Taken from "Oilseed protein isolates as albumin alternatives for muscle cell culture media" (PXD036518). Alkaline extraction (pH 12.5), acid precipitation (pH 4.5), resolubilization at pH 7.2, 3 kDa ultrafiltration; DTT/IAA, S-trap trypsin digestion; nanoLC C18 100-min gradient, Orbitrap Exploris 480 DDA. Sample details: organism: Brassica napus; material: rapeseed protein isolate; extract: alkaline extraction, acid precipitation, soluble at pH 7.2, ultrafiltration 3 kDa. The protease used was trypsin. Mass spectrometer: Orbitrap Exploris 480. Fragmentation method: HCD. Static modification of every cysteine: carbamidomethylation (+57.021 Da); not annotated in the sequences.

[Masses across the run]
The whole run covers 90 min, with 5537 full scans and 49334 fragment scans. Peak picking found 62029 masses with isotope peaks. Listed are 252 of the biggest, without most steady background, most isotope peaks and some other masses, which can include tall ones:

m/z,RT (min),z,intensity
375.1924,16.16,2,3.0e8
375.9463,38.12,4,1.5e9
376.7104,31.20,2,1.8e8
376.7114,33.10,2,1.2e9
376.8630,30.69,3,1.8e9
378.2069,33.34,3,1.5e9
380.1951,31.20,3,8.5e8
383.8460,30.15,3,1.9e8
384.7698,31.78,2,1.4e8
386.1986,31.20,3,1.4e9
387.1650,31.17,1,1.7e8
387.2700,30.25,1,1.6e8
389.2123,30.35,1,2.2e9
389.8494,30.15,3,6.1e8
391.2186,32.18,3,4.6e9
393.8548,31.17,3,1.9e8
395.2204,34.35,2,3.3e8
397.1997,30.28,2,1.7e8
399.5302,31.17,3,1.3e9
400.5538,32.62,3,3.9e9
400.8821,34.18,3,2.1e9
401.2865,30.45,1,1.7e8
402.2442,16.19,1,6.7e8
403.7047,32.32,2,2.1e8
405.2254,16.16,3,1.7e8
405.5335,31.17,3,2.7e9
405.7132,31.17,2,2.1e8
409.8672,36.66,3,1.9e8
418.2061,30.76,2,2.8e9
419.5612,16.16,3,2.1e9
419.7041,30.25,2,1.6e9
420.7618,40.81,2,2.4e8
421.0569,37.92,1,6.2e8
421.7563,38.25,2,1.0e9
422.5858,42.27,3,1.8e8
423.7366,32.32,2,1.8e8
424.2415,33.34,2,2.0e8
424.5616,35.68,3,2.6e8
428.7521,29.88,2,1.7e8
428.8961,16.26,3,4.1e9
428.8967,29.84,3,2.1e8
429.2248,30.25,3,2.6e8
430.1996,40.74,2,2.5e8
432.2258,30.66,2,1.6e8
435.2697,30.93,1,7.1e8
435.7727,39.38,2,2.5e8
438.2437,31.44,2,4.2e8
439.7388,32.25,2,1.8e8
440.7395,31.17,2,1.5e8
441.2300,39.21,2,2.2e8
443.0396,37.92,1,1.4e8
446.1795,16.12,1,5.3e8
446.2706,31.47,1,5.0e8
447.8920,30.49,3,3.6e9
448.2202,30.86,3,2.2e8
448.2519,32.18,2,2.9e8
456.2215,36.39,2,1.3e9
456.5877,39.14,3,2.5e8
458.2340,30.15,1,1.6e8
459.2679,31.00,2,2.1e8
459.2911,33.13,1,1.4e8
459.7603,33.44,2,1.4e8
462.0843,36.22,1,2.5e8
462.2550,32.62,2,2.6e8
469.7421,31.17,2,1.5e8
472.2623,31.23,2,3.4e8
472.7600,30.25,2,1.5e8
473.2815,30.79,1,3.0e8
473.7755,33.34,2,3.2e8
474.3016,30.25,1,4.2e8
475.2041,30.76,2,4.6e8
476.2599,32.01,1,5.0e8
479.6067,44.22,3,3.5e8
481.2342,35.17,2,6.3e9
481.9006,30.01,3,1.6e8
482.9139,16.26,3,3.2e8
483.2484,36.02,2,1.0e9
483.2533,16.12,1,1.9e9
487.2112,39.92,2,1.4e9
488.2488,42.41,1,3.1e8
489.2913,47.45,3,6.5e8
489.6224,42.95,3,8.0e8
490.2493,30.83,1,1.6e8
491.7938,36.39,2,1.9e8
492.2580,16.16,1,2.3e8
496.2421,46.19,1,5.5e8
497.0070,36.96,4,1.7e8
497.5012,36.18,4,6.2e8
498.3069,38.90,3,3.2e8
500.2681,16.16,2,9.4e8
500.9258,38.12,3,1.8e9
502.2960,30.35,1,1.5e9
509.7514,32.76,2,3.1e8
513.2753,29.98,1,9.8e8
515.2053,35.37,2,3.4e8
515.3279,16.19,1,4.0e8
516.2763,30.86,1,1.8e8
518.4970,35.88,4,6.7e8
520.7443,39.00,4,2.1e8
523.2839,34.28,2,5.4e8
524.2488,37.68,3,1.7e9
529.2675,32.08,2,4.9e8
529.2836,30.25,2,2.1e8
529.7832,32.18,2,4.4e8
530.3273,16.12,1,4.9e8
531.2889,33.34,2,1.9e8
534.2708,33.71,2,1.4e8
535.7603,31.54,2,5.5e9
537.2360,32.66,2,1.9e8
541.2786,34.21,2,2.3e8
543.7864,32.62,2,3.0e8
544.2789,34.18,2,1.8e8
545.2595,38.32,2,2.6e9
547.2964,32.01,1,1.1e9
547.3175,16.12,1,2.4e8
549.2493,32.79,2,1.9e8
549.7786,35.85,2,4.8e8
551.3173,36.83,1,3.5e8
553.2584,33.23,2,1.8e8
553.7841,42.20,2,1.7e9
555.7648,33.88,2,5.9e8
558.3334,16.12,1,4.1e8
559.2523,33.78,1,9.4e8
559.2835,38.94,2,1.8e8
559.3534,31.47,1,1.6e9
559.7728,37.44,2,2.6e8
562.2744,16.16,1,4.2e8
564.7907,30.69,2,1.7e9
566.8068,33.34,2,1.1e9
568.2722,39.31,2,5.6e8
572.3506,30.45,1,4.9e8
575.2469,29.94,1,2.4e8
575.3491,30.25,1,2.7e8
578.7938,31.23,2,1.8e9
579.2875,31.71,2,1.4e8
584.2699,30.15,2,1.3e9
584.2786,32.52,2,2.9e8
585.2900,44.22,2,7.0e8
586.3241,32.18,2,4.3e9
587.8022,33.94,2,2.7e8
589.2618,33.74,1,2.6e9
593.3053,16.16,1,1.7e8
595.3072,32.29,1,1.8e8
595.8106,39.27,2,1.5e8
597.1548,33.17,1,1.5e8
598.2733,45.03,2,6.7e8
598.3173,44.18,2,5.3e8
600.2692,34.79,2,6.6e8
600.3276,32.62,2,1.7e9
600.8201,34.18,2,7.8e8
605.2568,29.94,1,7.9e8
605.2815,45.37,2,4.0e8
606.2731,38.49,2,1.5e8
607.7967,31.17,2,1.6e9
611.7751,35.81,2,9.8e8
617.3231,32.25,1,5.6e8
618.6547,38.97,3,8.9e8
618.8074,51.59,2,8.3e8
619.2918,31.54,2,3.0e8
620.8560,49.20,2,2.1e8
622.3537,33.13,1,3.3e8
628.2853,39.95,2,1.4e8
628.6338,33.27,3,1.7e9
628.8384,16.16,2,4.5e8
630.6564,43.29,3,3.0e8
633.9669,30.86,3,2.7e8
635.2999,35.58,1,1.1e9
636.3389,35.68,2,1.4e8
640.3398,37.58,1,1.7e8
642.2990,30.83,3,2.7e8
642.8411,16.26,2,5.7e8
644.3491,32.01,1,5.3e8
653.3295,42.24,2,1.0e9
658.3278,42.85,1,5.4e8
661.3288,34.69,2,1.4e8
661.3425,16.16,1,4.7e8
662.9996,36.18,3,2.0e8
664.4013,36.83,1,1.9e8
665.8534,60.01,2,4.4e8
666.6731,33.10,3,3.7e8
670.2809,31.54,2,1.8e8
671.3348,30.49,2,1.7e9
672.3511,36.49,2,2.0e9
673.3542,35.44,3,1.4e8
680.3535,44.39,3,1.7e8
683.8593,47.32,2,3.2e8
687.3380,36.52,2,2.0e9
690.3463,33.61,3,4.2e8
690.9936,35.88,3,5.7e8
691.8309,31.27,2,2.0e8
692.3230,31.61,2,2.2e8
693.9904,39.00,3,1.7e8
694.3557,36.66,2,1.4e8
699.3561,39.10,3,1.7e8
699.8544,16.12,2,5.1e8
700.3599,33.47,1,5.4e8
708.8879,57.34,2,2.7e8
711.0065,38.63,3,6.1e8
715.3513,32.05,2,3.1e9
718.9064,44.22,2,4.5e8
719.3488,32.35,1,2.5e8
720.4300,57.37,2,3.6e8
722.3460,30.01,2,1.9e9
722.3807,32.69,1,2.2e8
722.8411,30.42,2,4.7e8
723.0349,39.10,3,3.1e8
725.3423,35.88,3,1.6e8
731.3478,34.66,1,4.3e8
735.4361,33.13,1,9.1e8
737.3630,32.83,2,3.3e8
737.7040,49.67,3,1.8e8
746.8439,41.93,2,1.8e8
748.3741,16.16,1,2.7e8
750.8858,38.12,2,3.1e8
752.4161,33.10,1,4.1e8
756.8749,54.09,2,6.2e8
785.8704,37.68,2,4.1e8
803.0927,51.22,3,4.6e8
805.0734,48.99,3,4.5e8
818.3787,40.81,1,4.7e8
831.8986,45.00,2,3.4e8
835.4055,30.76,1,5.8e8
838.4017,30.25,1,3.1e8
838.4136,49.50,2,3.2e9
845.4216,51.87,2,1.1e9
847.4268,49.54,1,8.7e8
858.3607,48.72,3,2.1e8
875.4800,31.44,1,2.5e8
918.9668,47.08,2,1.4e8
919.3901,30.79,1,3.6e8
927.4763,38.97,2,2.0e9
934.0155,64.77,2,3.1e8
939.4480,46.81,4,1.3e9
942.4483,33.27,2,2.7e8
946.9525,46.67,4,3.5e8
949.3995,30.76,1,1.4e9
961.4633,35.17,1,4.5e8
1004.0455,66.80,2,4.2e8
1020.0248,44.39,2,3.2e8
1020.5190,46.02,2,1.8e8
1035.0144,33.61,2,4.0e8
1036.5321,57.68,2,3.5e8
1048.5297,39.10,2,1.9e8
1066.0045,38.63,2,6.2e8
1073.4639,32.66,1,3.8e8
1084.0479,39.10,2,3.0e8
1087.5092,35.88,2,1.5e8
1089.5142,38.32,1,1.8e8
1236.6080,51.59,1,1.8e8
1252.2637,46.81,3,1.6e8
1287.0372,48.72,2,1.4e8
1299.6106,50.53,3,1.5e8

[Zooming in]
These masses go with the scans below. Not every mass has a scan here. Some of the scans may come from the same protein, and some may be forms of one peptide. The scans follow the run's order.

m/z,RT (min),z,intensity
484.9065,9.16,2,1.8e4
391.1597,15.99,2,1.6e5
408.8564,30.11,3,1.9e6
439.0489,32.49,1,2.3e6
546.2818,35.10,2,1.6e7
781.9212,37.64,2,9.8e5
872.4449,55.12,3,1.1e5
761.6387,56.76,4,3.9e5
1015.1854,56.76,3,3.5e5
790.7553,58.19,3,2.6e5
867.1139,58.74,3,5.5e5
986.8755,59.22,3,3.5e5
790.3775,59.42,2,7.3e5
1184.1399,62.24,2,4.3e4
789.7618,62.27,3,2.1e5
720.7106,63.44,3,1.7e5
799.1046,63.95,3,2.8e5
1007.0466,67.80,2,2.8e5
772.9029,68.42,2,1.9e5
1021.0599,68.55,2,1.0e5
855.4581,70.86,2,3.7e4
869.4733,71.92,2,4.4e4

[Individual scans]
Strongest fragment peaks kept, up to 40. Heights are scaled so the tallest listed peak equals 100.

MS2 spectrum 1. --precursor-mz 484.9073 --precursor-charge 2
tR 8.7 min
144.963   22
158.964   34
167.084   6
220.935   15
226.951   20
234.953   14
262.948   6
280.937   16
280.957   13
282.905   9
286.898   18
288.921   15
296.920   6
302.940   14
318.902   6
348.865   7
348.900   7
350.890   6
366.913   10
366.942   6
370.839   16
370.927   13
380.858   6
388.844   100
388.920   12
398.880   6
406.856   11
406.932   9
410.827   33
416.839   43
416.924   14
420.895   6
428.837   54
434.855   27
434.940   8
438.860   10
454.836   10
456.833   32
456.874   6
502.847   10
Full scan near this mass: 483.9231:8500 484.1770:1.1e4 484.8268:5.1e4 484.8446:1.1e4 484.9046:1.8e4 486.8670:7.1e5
Best match: no reliable match

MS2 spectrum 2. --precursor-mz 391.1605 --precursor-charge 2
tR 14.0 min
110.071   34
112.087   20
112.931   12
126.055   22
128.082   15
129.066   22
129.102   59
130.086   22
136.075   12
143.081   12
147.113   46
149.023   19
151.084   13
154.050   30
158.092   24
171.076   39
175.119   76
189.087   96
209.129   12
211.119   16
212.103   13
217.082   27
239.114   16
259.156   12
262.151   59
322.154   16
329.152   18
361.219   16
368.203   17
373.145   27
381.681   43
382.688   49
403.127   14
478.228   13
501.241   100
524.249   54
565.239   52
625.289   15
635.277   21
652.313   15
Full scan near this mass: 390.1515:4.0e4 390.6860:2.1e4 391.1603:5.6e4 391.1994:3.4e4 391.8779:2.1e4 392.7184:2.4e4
Best match: unidentified

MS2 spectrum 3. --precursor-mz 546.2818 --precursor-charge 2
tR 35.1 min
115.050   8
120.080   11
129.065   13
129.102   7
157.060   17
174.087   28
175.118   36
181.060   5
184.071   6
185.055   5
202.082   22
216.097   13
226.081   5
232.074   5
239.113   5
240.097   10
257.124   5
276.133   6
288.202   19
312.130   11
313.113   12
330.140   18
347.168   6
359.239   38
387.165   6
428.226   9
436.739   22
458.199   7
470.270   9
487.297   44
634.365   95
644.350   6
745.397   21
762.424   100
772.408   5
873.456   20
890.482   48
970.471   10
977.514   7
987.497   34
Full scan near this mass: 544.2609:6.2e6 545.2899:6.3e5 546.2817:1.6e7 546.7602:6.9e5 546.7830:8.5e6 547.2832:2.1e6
Best match: NSQQFQALR
Assignment confidence: very high
From: Ubiquitin receptor RAD23 (DARMORV10_A03P33000.1, A0A816VLK4)
Assignments: 120.080 is immonium F, 174.087 is a2, 175.118 is y1, 184.071 is b2-H2O, 185.055 is b2-NH3, 202.082 is b2, 216.097 is int(SQ), 257.124 is int(QQ), 276.133 is int(QF), 288.202 is y2, 312.130 is b3-H2O, 313.113 is b3-NH3, 330.140 is b3, 347.168 is int(FQA), 359.239 is y3, 458.199 is b4, 470.270 is y4-NH3, 487.297 is y4, 634.365 is y5, 745.397 is y6-NH3, 762.424 is y6, 873.456 is y7-NH3, 890.482 is y7, 977.514 is y8

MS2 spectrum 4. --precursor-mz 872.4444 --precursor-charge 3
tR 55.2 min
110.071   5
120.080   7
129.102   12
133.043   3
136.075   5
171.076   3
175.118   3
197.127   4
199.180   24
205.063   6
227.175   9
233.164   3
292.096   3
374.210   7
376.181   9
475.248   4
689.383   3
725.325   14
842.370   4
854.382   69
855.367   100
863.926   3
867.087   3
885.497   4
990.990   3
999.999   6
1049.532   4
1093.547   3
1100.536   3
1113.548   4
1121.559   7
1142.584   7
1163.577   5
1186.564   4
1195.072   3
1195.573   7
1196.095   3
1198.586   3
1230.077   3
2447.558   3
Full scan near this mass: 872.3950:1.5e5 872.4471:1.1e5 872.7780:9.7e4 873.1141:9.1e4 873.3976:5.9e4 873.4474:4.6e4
Best match: IIM(ox)GSVSSFVIDHAPCPVTIVKDN
Assignment confidence: high
From: BnaC06g14990D protein (BnaC06g14990D, A0A078EZQ9)
Assignments: 110.071 is immonium H, 120.080 is immonium F, 133.043 is immonium C(cam), 199.180 is a2, 227.175 is b2, 292.096 is int(M(ox)GS), 374.210 is b3, 376.181 is y3, 475.248 is y4, 689.383 is y6, 885.497 is y8, 990.990 is y18-H2O 2+, 999.999 is y18 2+, 1049.532 is y19 2+, 1121.559 is y21 2+, 1142.584 is y10, 1186.564 is y22-NH3 2+, 1195.072 is y22 2+, 1195.573 is y22 2+ isotope

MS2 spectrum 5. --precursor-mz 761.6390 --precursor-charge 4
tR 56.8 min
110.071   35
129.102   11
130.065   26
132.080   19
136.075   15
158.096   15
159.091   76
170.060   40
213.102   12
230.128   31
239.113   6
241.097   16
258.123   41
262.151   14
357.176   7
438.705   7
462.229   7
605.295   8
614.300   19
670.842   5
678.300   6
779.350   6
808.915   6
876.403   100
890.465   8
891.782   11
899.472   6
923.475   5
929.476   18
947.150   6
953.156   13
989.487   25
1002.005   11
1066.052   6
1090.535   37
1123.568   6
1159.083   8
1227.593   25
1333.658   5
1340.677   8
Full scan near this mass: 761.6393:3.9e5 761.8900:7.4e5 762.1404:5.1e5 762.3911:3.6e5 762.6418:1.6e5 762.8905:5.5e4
Best match: WAIENLADKGDTLYIIHTLPTSEAESR
Assignment confidence: very high
From: BnaC06g14990D protein (BnaC06g14990D, A0A078EZQ9)
Assignments: 110.071 is immonium H, 136.075 is immonium Y, 159.091 is immonium W, 230.128 is a2, 239.113 is int(HT), 258.123 is b2, 262.151 is y2, 357.176 is int(IEN), 438.705 is y8 2+, 462.229 is y4, 605.295 is y11-H2O 2+, 670.842 is y12 2+, 678.300 is y6, 779.350 is y7, 808.915 is y14 2+, 876.403 is y8, 891.782 is y24 3+, 929.476 is y25 3+, 953.156 is y26 3+, 989.487 is y9, 1002.005 is y18 2+, 1066.052 is y19 2+, 1090.535 is y10, 1123.568 is y20 2+, 1159.083 is y21 2+, 1227.593 is y11, 1340.677 is y12

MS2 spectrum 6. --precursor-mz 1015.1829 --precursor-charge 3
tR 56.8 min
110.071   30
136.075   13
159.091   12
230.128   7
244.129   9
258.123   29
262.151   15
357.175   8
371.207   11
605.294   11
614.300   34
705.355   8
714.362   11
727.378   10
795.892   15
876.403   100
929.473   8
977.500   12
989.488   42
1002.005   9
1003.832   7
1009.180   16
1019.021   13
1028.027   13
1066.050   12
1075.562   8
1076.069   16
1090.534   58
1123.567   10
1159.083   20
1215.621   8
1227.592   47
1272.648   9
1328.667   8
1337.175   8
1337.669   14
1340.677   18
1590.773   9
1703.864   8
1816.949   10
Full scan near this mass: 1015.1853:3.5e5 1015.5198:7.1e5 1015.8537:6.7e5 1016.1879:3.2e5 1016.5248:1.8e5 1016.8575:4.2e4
Same neutral mass as scan 5, at another charge and at about the same time. Shared peaks include that scan's y10, y11, y12, y18 2+, y19 2+, y20 2+, y21 2+ and y25 3+.
Best match: WAIENLADKGDTLYIIHTLPTSEAESR
Assignment confidence: very high
From: BnaC06g14990D protein (BnaC06g14990D, A0A078EZQ9)
Assignments: 110.071 is immonium H, 136.075 is immonium Y, 159.091 is immonium W, 230.128 is a2, 244.129 is int(DK), 258.123 is b2, 262.151 is y2, 357.175 is int(IEN), 371.207 is b3, 605.294 is y11-H2O 2+, 705.355 is b13-H2O 2+, 714.362 is b13 2+, 727.378 is b6, 795.892 is b14 2+, 876.403 is y8, 929.473 is y25 3+, 977.500 is b17 2+, 989.488 is y9, 1002.005 is y18 2+, 1009.180 is parent-H2O 3+, 1019.021 is b18-H2O 2+, 1028.027 is b18 2+, 1066.050 is y19 2+, 1075.562 is b19-H2O 2+, 1076.069 is b19-H2O 2+ isotope, 1090.534 is y10, 1123.567 is y20 2+, 1159.083 is y21 2+, 1215.621 is y22 2+, 1227.592 is y11, 1272.648 is y23 2+, 1328.667 is y24-NH3 2+, 1337.175 is y24 2+, 1337.669 is y24 2+ isotope, 1340.677 is y12, 1590.773 is b14, 1703.864 is b15, 1816.949 is b16

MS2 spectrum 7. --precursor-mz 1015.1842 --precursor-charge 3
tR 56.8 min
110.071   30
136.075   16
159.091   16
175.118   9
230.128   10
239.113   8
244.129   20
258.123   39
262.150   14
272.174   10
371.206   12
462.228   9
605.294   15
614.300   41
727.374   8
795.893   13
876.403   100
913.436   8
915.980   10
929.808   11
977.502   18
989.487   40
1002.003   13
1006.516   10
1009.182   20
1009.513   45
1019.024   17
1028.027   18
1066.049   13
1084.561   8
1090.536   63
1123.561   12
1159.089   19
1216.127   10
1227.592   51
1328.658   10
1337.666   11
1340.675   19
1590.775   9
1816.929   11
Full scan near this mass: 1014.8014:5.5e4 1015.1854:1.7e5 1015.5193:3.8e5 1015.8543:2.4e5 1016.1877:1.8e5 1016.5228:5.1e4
The same neutral mass as scan 5, at another charge and at about the same time. Recurring here: that scan's y9, y10, y11, y12, y18 2+, y19 2+, y20 2+ and y21 2+.
Best match: WAIENLADKGDTLYIIHTLPTSEAESR
Assignment confidence: very high
From: BnaC06g14990D protein (BnaC06g14990D, A0A078EZQ9)
Assignments: 110.071 is immonium H, 136.075 is immonium Y, 159.091 is immonium W, 175.118 is y1, 230.128 is a2, 239.113 is int(HT), 244.129 is int(DK), 258.123 is b2, 262.150 is y2, 371.206 is b3, 462.228 is y4, 605.294 is y11-H2O 2+, 727.374 is b6, 795.893 is b14 2+, 876.403 is y8, 913.436 is b8, 915.980 is y16 2+, 977.502 is b17 2+, 989.487 is y9, 1002.003 is y18 2+, 1009.182 is parent-H2O 3+, 1009.513 is parent-NH3 3+, 1019.024 is b18-H2O 2+, 1028.027 is b18 2+, 1066.049 is y19 2+, 1084.561 is b19 2+, 1090.536 is y10, 1123.561 is y20 2+, 1159.089 is y21 2+, 1227.592 is y11, 1328.658 is y24-NH3 2+, 1340.675 is y12, 1590.775 is b14, 1816.929 is b16

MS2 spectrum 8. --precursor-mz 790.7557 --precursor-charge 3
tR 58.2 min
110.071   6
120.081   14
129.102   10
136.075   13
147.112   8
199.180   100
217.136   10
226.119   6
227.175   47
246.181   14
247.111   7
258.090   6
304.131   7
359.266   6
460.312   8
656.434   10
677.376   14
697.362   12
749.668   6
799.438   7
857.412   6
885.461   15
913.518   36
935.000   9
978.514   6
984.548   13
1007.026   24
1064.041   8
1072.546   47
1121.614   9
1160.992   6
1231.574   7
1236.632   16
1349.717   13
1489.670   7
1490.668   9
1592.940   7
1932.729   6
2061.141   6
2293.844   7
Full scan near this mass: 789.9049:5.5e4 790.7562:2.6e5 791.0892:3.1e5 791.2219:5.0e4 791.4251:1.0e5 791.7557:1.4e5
Best match: IIMGSVSSFVIDHAPCPVTIVK
Assignment confidence: very high
From: BnaC06g14990D protein (BnaC06g14990D, A0A078EZQ9)
Assignments: 110.071 is immonium H, 120.081 is immonium F, 129.102 is y1-H2O, 147.112 is y1, 199.180 is a2, 227.175 is b2, 246.181 is y2, 258.090 is int(PC), 359.266 is y3, 460.312 is y4, 656.434 is y6, 799.438 is y7-NH3, 885.461 is y16 2+, 913.518 is y8, 935.000 is y17 2+, 978.514 is y18 2+, 984.548 is y9, 1007.026 is y19 2+, 1064.041 is y20-NH3 2+, 1072.546 is y20 2+, 1121.614 is y10, 1236.632 is y11, 1349.717 is y12

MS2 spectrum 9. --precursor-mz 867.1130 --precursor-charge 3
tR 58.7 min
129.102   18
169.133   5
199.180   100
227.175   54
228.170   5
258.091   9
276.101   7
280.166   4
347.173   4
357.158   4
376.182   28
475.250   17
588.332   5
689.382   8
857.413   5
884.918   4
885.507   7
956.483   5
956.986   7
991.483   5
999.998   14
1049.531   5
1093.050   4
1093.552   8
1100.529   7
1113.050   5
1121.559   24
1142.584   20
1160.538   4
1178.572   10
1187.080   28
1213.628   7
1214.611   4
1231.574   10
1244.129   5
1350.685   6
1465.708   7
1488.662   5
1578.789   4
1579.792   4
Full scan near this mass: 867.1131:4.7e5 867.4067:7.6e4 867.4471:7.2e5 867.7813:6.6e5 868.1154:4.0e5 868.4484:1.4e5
Compared with scan 4, the neutral mass is about 15.99 Da lighter. The peaks in common include that scan's y3, y4, y6, y8, y10, y18 2+, y19 2+ and y21 2+. Shifted by that mass, divided by the ion's charge: scan 4's y22 2+ to 1187.080.
Best match: IIMGSVSSFVIDHAPCPVTIVKDN
Assignment confidence: very high
From: BnaC06g14990D protein (BnaC06g14990D, A0A078EZQ9)
Assignments: 199.180 is a2, 227.175 is b2, 228.170 is int(VK), 258.091 is int(PC), 276.101 is int(MGS), 357.158 is int(CPV), 376.182 is y3, 475.250 is y4, 588.332 is y5, 689.382 is y6, 885.507 is y8, 956.483 is y17 2+, 956.986 is y17 2+ isotope, 991.483 is y18-NH3 2+, 999.998 is y18 2+, 1049.531 is y19 2+, 1093.050 is y20 2+, 1093.552 is y20 2+ isotope, 1113.050 is y21-NH3 2+, 1121.559 is y21 2+, 1142.584 is y10, 1178.572 is y22-NH3 2+, 1187.080 is y22 2+, 1213.628 is y11, 1350.685 is y12, 1465.708 is y13, 1578.789 is y14, 1579.792 is y14 isotope

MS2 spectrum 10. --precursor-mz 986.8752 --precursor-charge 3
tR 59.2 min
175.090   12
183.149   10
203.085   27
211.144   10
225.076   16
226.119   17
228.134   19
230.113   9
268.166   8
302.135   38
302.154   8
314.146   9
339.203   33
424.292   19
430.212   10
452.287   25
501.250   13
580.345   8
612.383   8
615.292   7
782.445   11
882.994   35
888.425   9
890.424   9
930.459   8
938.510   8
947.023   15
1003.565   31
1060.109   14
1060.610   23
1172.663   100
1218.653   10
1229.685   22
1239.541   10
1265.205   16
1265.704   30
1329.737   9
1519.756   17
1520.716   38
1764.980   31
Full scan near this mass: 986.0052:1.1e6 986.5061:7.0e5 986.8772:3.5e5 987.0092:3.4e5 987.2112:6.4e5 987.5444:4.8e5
Best match: AMVQANPQILQPMLQELGK(me)QNPQLVR
Assignment confidence: very low
Lower-ranked matches: AMVQANPQILQPMLQE(me)LGKQNPQLVR - very low
The site of the modification is ambiguous.
From: a variant or close relative of Ubiquitin receptor RAD23 (DARMORV10_A03P33000.1, A0A816VLK4), if the peptide is right
Assignments (best match): 175.090 is a2, 203.085 is b2, 226.119 is int(PQ), 228.134 is int(VQ), 302.154 is b3, 314.146 is int(QAN), 339.203 is int(PQI), 430.212 is b4, 452.287 is int(PQIL), 501.250 is b5, 580.345 is int(PQILQ), 612.383 is y5, 615.292 is b6, 882.994 is y15 2+, 938.510 is y16-NH3 2+, 947.023 is y16 2+, 1003.565 is y17 2+, 1060.109 is y18 2+, 1060.610 is y18 2+ isotope, 1172.663 is y20 2+, 1229.685 is y21 2+, 1265.205 is y22 2+, 1265.704 is y22 2+ isotope, 1764.980 is y15

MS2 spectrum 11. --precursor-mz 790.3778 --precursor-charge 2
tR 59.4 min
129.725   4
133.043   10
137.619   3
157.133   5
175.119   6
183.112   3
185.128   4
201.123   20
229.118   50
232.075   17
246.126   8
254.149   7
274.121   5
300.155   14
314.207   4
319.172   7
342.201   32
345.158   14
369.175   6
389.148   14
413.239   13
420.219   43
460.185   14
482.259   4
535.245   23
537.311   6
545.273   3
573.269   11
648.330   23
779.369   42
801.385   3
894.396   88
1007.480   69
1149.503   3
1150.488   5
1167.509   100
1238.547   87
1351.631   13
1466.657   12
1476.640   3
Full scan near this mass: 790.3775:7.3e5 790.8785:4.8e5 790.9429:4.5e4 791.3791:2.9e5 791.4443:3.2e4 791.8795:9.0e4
Best match: IDIACLDMLDTGSR
Assignment confidence: very high
From: BnaC06g14990D protein (BnaC06g14990D, A0A078EZQ9)
Assignments: 133.043 is immonium C(cam), 157.133 is int(IA-CO), 175.119 is y1, 185.128 is int(IA), 201.123 is a2, 229.118 is b2, 232.075 is int(AC), 246.126 is int(CL-CO), 274.121 is int(CL), 300.155 is int(DIA), 314.207 is a3, 319.172 is y3, 342.201 is b3, 345.158 is int(IAC), 389.148 is int(CLD), 413.239 is b4, 420.219 is y4, 460.185 is int(DIAC), 535.245 is y5, 545.273 is a5, 573.269 is b5, 648.330 is y6, 779.369 is y7, 801.385 is b7, 894.396 is y8, 1007.480 is y9, 1149.503 is y10-H2O, 1150.488 is y10-NH3, 1167.509 is y10, 1238.547 is y11, 1351.631 is y12, 1466.657 is y13

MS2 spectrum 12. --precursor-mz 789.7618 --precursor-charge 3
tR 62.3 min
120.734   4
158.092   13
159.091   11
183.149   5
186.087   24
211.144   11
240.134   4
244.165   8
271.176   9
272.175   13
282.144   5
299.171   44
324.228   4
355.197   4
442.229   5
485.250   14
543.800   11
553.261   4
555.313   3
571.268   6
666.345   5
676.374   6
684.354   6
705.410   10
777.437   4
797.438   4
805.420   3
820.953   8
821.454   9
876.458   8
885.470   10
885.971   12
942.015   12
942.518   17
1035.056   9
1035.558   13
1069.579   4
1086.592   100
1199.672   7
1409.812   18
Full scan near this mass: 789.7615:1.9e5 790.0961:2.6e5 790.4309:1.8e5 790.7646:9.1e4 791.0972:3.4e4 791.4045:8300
Best match: NALWLESGSPLIPLAEFREPK
Assignment confidence: very high
From: a variant or close relative of BnaC06g14990D protein (BnaC06g14990D, A0A078EZQ9)
Assignments: 158.092 is a2, 159.091 is immonium W, 183.149 is int(PL-CO), 186.087 is b2, 211.144 is int(PL), 244.165 is y2, 271.176 is a3, 282.144 is b3-NH3, 299.171 is b3, 324.228 is int(PLI), 355.197 is y3-H2O, 485.250 is b4, 543.800 is y9 2+, 676.374 is y5, 705.410 is y12 2+, 777.437 is y14 2+, 805.420 is y6, 820.953 is y15 2+, 821.454 is y15 2+ isotope, 876.458 is y7, 885.470 is y16 2+, 885.971 is y16 2+ isotope, 942.015 is y17 2+, 942.518 is y17 2+ isotope, 1035.056 is y18 2+, 1035.558 is y18 2+ isotope, 1086.592 is y9, 1199.672 is y10, 1409.812 is y12

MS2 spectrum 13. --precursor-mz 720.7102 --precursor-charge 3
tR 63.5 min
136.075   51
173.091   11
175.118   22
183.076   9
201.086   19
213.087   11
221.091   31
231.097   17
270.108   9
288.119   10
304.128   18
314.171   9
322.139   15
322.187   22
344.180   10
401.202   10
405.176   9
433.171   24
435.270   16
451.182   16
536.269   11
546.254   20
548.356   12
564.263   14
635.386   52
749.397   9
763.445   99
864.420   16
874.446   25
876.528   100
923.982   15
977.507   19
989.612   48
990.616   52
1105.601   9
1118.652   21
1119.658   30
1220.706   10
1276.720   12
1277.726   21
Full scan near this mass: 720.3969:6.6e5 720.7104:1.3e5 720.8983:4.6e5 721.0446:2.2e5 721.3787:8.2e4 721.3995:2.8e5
Best match: EALVDAVEDLKLDSIVMGSR
Assignment confidence: high
From: a variant or close relative of BnaC06g14990D protein (BnaC06g14990D, A0A078EZQ9)
Assignments: 173.091 is a2, 175.118 is y1, 183.076 is b2-H2O, 201.086 is b2, 314.171 is b3, 749.397 is y7, 864.420 is y8, 874.446 is y16 2+, 923.982 is y17 2+, 977.507 is y9, 1105.601 is y10
Likely also present: YGTELIQSLIFR, 2+, precursor 720.40. Ions: 221.091 is b2, 322.139 is b3, 322.187 is y2, 435.270 is y3, 451.182 is b4, 548.356 is y4, 564.263 is b5, 635.386 is y5, 763.445 is y6, 876.528 is y7, 989.612 is y8, 1118.652 is y9, 1276.720 is y11

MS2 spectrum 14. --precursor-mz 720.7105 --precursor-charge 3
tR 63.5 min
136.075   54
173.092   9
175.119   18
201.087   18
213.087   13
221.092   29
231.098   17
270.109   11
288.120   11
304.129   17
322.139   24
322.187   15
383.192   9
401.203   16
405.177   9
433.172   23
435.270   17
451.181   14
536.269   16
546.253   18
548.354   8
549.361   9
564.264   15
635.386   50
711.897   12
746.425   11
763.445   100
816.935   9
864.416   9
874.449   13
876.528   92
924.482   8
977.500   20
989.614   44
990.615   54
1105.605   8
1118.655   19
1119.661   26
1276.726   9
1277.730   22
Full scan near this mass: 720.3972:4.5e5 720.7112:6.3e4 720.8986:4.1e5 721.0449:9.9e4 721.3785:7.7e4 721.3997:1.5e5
Same precursor as scan 13 and at about the same time. Shared peaks include scan 13's b2, y1, y8, y9, y10 and y16 2+.
Best match: EALVDAVEDLKLDSIVMGSR
Assignment confidence: high
From: a variant or close relative of BnaC06g14990D protein (BnaC06g14990D, A0A078EZQ9)
Assignments: 173.092 is a2, 175.119 is y1, 201.087 is b2, 816.935 is y15 2+, 864.416 is y8, 874.449 is y16 2+, 977.500 is y9, 1105.605 is y10
Likely also present: YGTELIQSLIFR, 2+, precursor 720.40. Ions: 221.092 is b2, 322.139 is b3, 322.187 is y2, 435.270 is y3, 451.181 is b4, 548.354 is y4, 564.264 is b5, 635.386 is y5, 763.445 is y6, 876.528 is y7, 989.614 is y8, 1118.655 is y9, 1276.726 is y11

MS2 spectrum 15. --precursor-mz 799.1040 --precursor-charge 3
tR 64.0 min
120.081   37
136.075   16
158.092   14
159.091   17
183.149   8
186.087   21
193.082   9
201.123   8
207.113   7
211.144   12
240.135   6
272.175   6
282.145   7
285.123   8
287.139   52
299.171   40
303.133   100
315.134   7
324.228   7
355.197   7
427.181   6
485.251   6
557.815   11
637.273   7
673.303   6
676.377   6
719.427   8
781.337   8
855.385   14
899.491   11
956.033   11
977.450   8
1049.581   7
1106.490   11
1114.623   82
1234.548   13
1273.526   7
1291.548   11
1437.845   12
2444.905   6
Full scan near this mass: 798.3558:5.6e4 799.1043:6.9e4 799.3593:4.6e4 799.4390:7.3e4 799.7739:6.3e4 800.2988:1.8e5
Best match: NALWLESGSPLIPLVEFREPK
Assignment confidence: high
From: BnaC06g14990D protein (BnaC06g14990D, A0A078EZQ9)
Assignments: 120.081 is immonium F, 158.092 is a2, 159.091 is immonium W, 183.149 is int(PL-CO), 186.087 is b2, 211.144 is int(PL), 282.145 is b3-NH3, 299.171 is b3, 324.228 is int(PLI), 355.197 is y3-H2O, 485.251 is b4, 557.815 is y9 2+, 676.377 is y5, 719.427 is y12 2+, 899.491 is y16 2+, 956.033 is y17 2+, 1114.623 is y9, 1437.845 is y12

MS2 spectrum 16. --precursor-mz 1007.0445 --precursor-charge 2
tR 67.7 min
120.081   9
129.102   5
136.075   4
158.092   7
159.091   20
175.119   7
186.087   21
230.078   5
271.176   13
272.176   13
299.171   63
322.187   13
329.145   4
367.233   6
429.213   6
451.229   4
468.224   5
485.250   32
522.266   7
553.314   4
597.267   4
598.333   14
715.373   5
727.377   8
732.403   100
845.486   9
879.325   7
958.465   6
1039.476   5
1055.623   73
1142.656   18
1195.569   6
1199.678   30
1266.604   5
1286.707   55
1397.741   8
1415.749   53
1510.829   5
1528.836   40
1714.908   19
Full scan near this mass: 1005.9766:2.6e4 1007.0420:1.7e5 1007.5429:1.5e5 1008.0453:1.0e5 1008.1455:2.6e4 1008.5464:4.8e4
Compared with scan 12, the neutral mass is about 354.19 Da lighter. The peaks in common include scan 12's b2, b3 and b4. Shifted by that mass: that scan's y5 to 322.187 (y2 here), y6 to 451.229 (y3 here), y7 to 522.266 (y4 here), y9 to 732.403 (y6 here), y10 to 845.486 (y7 here).
Best match: NALWLESGSPLIPLAEFR
Assignment confidence: very high
From: a variant or close relative of BnaC06g14990D protein (BnaC06g14990D, A0A078EZQ9)
Assignments: 120.081 is immonium F, 158.092 is a2, 159.091 is immonium W, 175.119 is y1, 186.087 is b2, 271.176 is a3, 299.171 is b3, 322.187 is y2, 329.145 is int(SGSP), 429.213 is int(WLE), 451.229 is y3, 468.224 is b4-NH3, 485.250 is b4, 522.266 is y4, 598.333 is b5, 715.373 is y6-NH3, 727.377 is b6, 732.403 is y6, 845.486 is y7, 958.465 is b9, 1055.623 is y9, 1142.656 is y10, 1199.678 is y11, 1286.707 is y12, 1397.741 is y13-H2O, 1415.749 is y13, 1510.829 is y14-H2O, 1528.836 is y14, 1714.908 is y15

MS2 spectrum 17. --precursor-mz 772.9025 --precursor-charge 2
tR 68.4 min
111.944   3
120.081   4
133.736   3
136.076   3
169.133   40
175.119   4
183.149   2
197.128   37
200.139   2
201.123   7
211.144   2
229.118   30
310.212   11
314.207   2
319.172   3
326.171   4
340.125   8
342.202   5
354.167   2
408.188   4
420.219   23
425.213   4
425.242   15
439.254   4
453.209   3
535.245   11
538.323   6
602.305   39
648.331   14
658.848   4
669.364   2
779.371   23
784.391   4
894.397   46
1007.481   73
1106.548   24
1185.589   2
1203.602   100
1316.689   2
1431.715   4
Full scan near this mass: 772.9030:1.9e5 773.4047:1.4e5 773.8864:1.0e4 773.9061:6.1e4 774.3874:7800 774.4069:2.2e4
Best match: IDIPVLDMLDTGSR
Assignment confidence: very high
From: a variant or close relative of BnaC06g14990D protein (BnaC06g14990D, A0A078EZQ9)
Assignments: 169.133 is int(PV-CO), 175.119 is y1, 183.149 is int(IP-CO), 197.128 is int(PV), 201.123 is a2, 211.144 is int(IP), 229.118 is b2, 310.212 is int(IPV), 314.207 is a3, 319.172 is y3, 326.171 is int(DIP), 342.202 is b3, 420.219 is y4, 425.242 is int(DIPV), 439.254 is b4, 535.245 is y5, 538.323 is b5, 602.305 is y11 2+, 648.331 is y6, 658.848 is y12 2+, 669.364 is int(PVLDML), 779.371 is y7, 894.397 is y8, 1007.481 is y9, 1106.548 is y10, 1185.589 is y11-H2O, 1203.602 is y11, 1316.689 is y12, 1431.715 is y13

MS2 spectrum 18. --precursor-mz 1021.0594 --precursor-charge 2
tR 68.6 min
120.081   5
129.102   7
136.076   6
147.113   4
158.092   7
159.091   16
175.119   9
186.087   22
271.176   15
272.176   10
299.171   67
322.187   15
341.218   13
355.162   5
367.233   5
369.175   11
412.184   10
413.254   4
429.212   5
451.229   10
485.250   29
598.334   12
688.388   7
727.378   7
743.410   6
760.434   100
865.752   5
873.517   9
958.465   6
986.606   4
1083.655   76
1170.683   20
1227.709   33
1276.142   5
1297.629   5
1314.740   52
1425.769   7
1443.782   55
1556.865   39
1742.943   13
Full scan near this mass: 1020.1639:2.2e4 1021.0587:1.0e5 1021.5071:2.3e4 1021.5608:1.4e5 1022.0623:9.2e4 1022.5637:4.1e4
Against scan 15, this peptide measures about 354.19 Da lighter. The peaks in common include that scan's b2, b3 and b4. Moved by the same mass: scan 15's y5 to 322.187 (y2 here), y9 to 760.434 (y6 here), y12 to 1083.655 (y9 here).
Best match: NALWLESGSPLIPLVEFR
Assignment confidence: very high
From: BnaC06g14990D protein (BnaC06g14990D, A0A078EZQ9)
Assignments: 120.081 is immonium F, 158.092 is a2, 159.091 is immonium W, 175.119 is y1, 186.087 is b2, 271.176 is a3, 299.171 is b3, 322.187 is y2, 413.254 is int(LWL), 429.212 is int(WLE), 451.229 is y3, 485.250 is b4, 598.334 is b5, 727.378 is b6, 743.410 is y6-NH3, 760.434 is y6, 873.517 is y7, 958.465 is b9, 986.606 is y8, 1083.655 is y9, 1170.683 is y10, 1227.709 is y11, 1314.740 is y12, 1425.769 is y13-H2O, 1443.782 is y13, 1556.865 is y14, 1742.943 is y15

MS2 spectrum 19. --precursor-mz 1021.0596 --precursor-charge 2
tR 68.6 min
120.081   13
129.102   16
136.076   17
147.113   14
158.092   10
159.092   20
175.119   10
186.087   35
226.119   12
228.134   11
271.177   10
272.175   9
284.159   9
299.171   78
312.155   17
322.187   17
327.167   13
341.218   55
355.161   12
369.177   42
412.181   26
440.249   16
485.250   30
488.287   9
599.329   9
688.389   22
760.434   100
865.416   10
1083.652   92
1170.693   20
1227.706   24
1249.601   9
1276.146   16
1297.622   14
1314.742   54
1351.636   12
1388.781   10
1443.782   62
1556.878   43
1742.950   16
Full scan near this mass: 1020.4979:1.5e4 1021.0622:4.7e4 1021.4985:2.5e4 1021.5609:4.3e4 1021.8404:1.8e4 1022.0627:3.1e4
The same precursor as scan 18 and at about the same time. Recurring here: that scan's y6, y9, y10, y11, y12, y13, y14 and y15.
Best match: NALWLESGSPLIPLVEFR
Assignment confidence: very high
From: BnaC06g14990D protein (BnaC06g14990D, A0A078EZQ9)
Assignments: 120.081 is immonium F, 158.092 is a2, 159.092 is immonium W, 175.119 is y1, 186.087 is b2, 271.177 is a3, 299.171 is b3, 322.187 is y2, 485.250 is b4, 760.434 is y6, 1083.652 is y9, 1170.693 is y10, 1227.706 is y11, 1314.742 is y12, 1443.782 is y13, 1556.878 is y14, 1742.950 is y15

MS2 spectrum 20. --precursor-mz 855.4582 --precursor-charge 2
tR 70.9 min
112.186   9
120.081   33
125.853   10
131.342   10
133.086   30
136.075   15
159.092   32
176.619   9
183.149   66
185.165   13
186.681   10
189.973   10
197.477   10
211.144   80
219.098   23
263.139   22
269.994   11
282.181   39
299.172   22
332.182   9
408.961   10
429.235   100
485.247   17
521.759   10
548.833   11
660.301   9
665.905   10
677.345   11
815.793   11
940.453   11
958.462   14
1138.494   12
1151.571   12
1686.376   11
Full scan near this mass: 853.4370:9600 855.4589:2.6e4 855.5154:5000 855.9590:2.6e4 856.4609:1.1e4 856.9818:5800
Compared with scan 16, this peptide measures about 303.17 Da lighter. Recurring here: that scan's b3, b4 and b9. Moved by the same mass: scan 16's y4 to 219.098 (y2 here), y6 to 429.235 (y4 here).
Best match: NALWLESGSPLIPLAE
Assignment confidence: high
From: a variant or close relative of BnaC06g14990D protein (BnaC06g14990D, A0A078EZQ9)
Assignments: 159.092 is immonium W, 219.098 is y2, 282.181 is int(PLA), 299.172 is b3, 332.182 is y3, 429.235 is y4, 485.247 is b4, 940.453 is b9-H2O, 958.462 is b9, 1151.571 is b11-NH3

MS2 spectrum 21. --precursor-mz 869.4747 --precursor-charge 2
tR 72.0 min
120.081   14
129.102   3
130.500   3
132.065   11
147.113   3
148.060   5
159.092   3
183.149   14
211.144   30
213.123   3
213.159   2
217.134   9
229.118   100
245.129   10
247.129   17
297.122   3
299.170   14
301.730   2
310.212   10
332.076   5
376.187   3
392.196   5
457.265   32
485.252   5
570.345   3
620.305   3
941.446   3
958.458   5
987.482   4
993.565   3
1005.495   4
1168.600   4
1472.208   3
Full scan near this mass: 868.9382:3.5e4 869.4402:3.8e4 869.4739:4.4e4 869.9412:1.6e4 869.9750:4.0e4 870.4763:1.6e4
Relative to scan 18, this peptide measures about 303.17 Da lighter. Shared peaks include that scan's b3, b4 and b9. Moved by the same mass: that scan's y3 to 148.060 (y1 here), y6 to 457.265 (y4 here), y7 to 570.345 (y5 here).
Best match: NALWLESGSPLIPLVE
Assignment confidence: high
From: BnaC06g14990D protein (BnaC06g14990D, A0A078EZQ9)
Assignments: 148.060 is y1, 159.092 is immonium W, 183.149 is int(PL-CO), 211.144 is int(PL), 213.159 is int(LV), 229.118 is y2-H2O, 247.129 is y2, 299.170 is b3, 310.212 is int(PLV), 457.265 is y4, 485.252 is b4, 570.345 is y5, 941.446 is b9-NH3, 958.458 is b9, 993.565 is y10-H2O, 1168.600 is b11

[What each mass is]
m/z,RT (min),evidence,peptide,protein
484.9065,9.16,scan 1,unknown,-
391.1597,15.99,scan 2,unknown,-
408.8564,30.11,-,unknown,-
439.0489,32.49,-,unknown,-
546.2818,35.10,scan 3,NSQQFQALR,Ubiquitin receptor RAD23 (A0A816VLK4)
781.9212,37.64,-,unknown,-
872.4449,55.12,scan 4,IIM(ox)GSVSSFVIDHAPCPVTIVKDN,BnaC06g14990D protein (A0A078EZQ9)
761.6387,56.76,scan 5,WAIENLADKGDTLYIIHTLPTSEAESR,BnaC06g14990D protein (A0A078EZQ9)
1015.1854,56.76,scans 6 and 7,WAIENLADKGDTLYIIHTLPTSEAESR,BnaC06g14990D protein (A0A078EZQ9)
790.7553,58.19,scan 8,IIMGSVSSFVIDHAPCPVTIVK,BnaC06g14990D protein (A0A078EZQ9)
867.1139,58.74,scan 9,IIMGSVSSFVIDHAPCPVTIVKDN,BnaC06g14990D protein (A0A078EZQ9)
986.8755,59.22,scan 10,AMVQANPQILQPMLQELGK(me)QNPQLVR (only a guess),"a variant or close relative of Ubiquitin receptor RAD23 (A0A816VLK4), if the peptide is right"
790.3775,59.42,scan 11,IDIACLDMLDTGSR,BnaC06g14990D protein (A0A078EZQ9)
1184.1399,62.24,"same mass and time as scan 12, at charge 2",NALWLESGSPLIPLAEFREPK,a variant or close relative of BnaC06g14990D protein (A0A078EZQ9)
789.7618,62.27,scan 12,NALWLESGSPLIPLAEFREPK,a variant or close relative of BnaC06g14990D protein (A0A078EZQ9)
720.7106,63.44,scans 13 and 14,EALVDAVEDLKLDSIVMGSR,a variant or close relative of BnaC06g14990D protein (A0A078EZQ9)
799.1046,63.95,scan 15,NALWLESGSPLIPLVEFREPK,BnaC06g14990D protein (A0A078EZQ9)
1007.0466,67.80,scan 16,NALWLESGSPLIPLAEFR,a variant or close relative of BnaC06g14990D protein (A0A078EZQ9)
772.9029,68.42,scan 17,IDIPVLDMLDTGSR,a variant or close relative of BnaC06g14990D protein (A0A078EZQ9)
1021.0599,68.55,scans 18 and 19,NALWLESGSPLIPLVEFR,BnaC06g14990D protein (A0A078EZQ9)
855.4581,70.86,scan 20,NALWLESGSPLIPLAE,a variant or close relative of BnaC06g14990D protein (A0A078EZQ9)
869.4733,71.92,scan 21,NALWLESGSPLIPLVE,BnaC06g14990D protein (A0A078EZQ9)

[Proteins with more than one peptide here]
- Scans 4, 5, 6, 7, 8, 9, 11, 12, 13, 14, 15, 16, 17, 18, 19, 20 and 21: 12 peptides of BnaC06g14990D protein (BnaC06g14990D, A0A078EZQ9) or of its close relatives.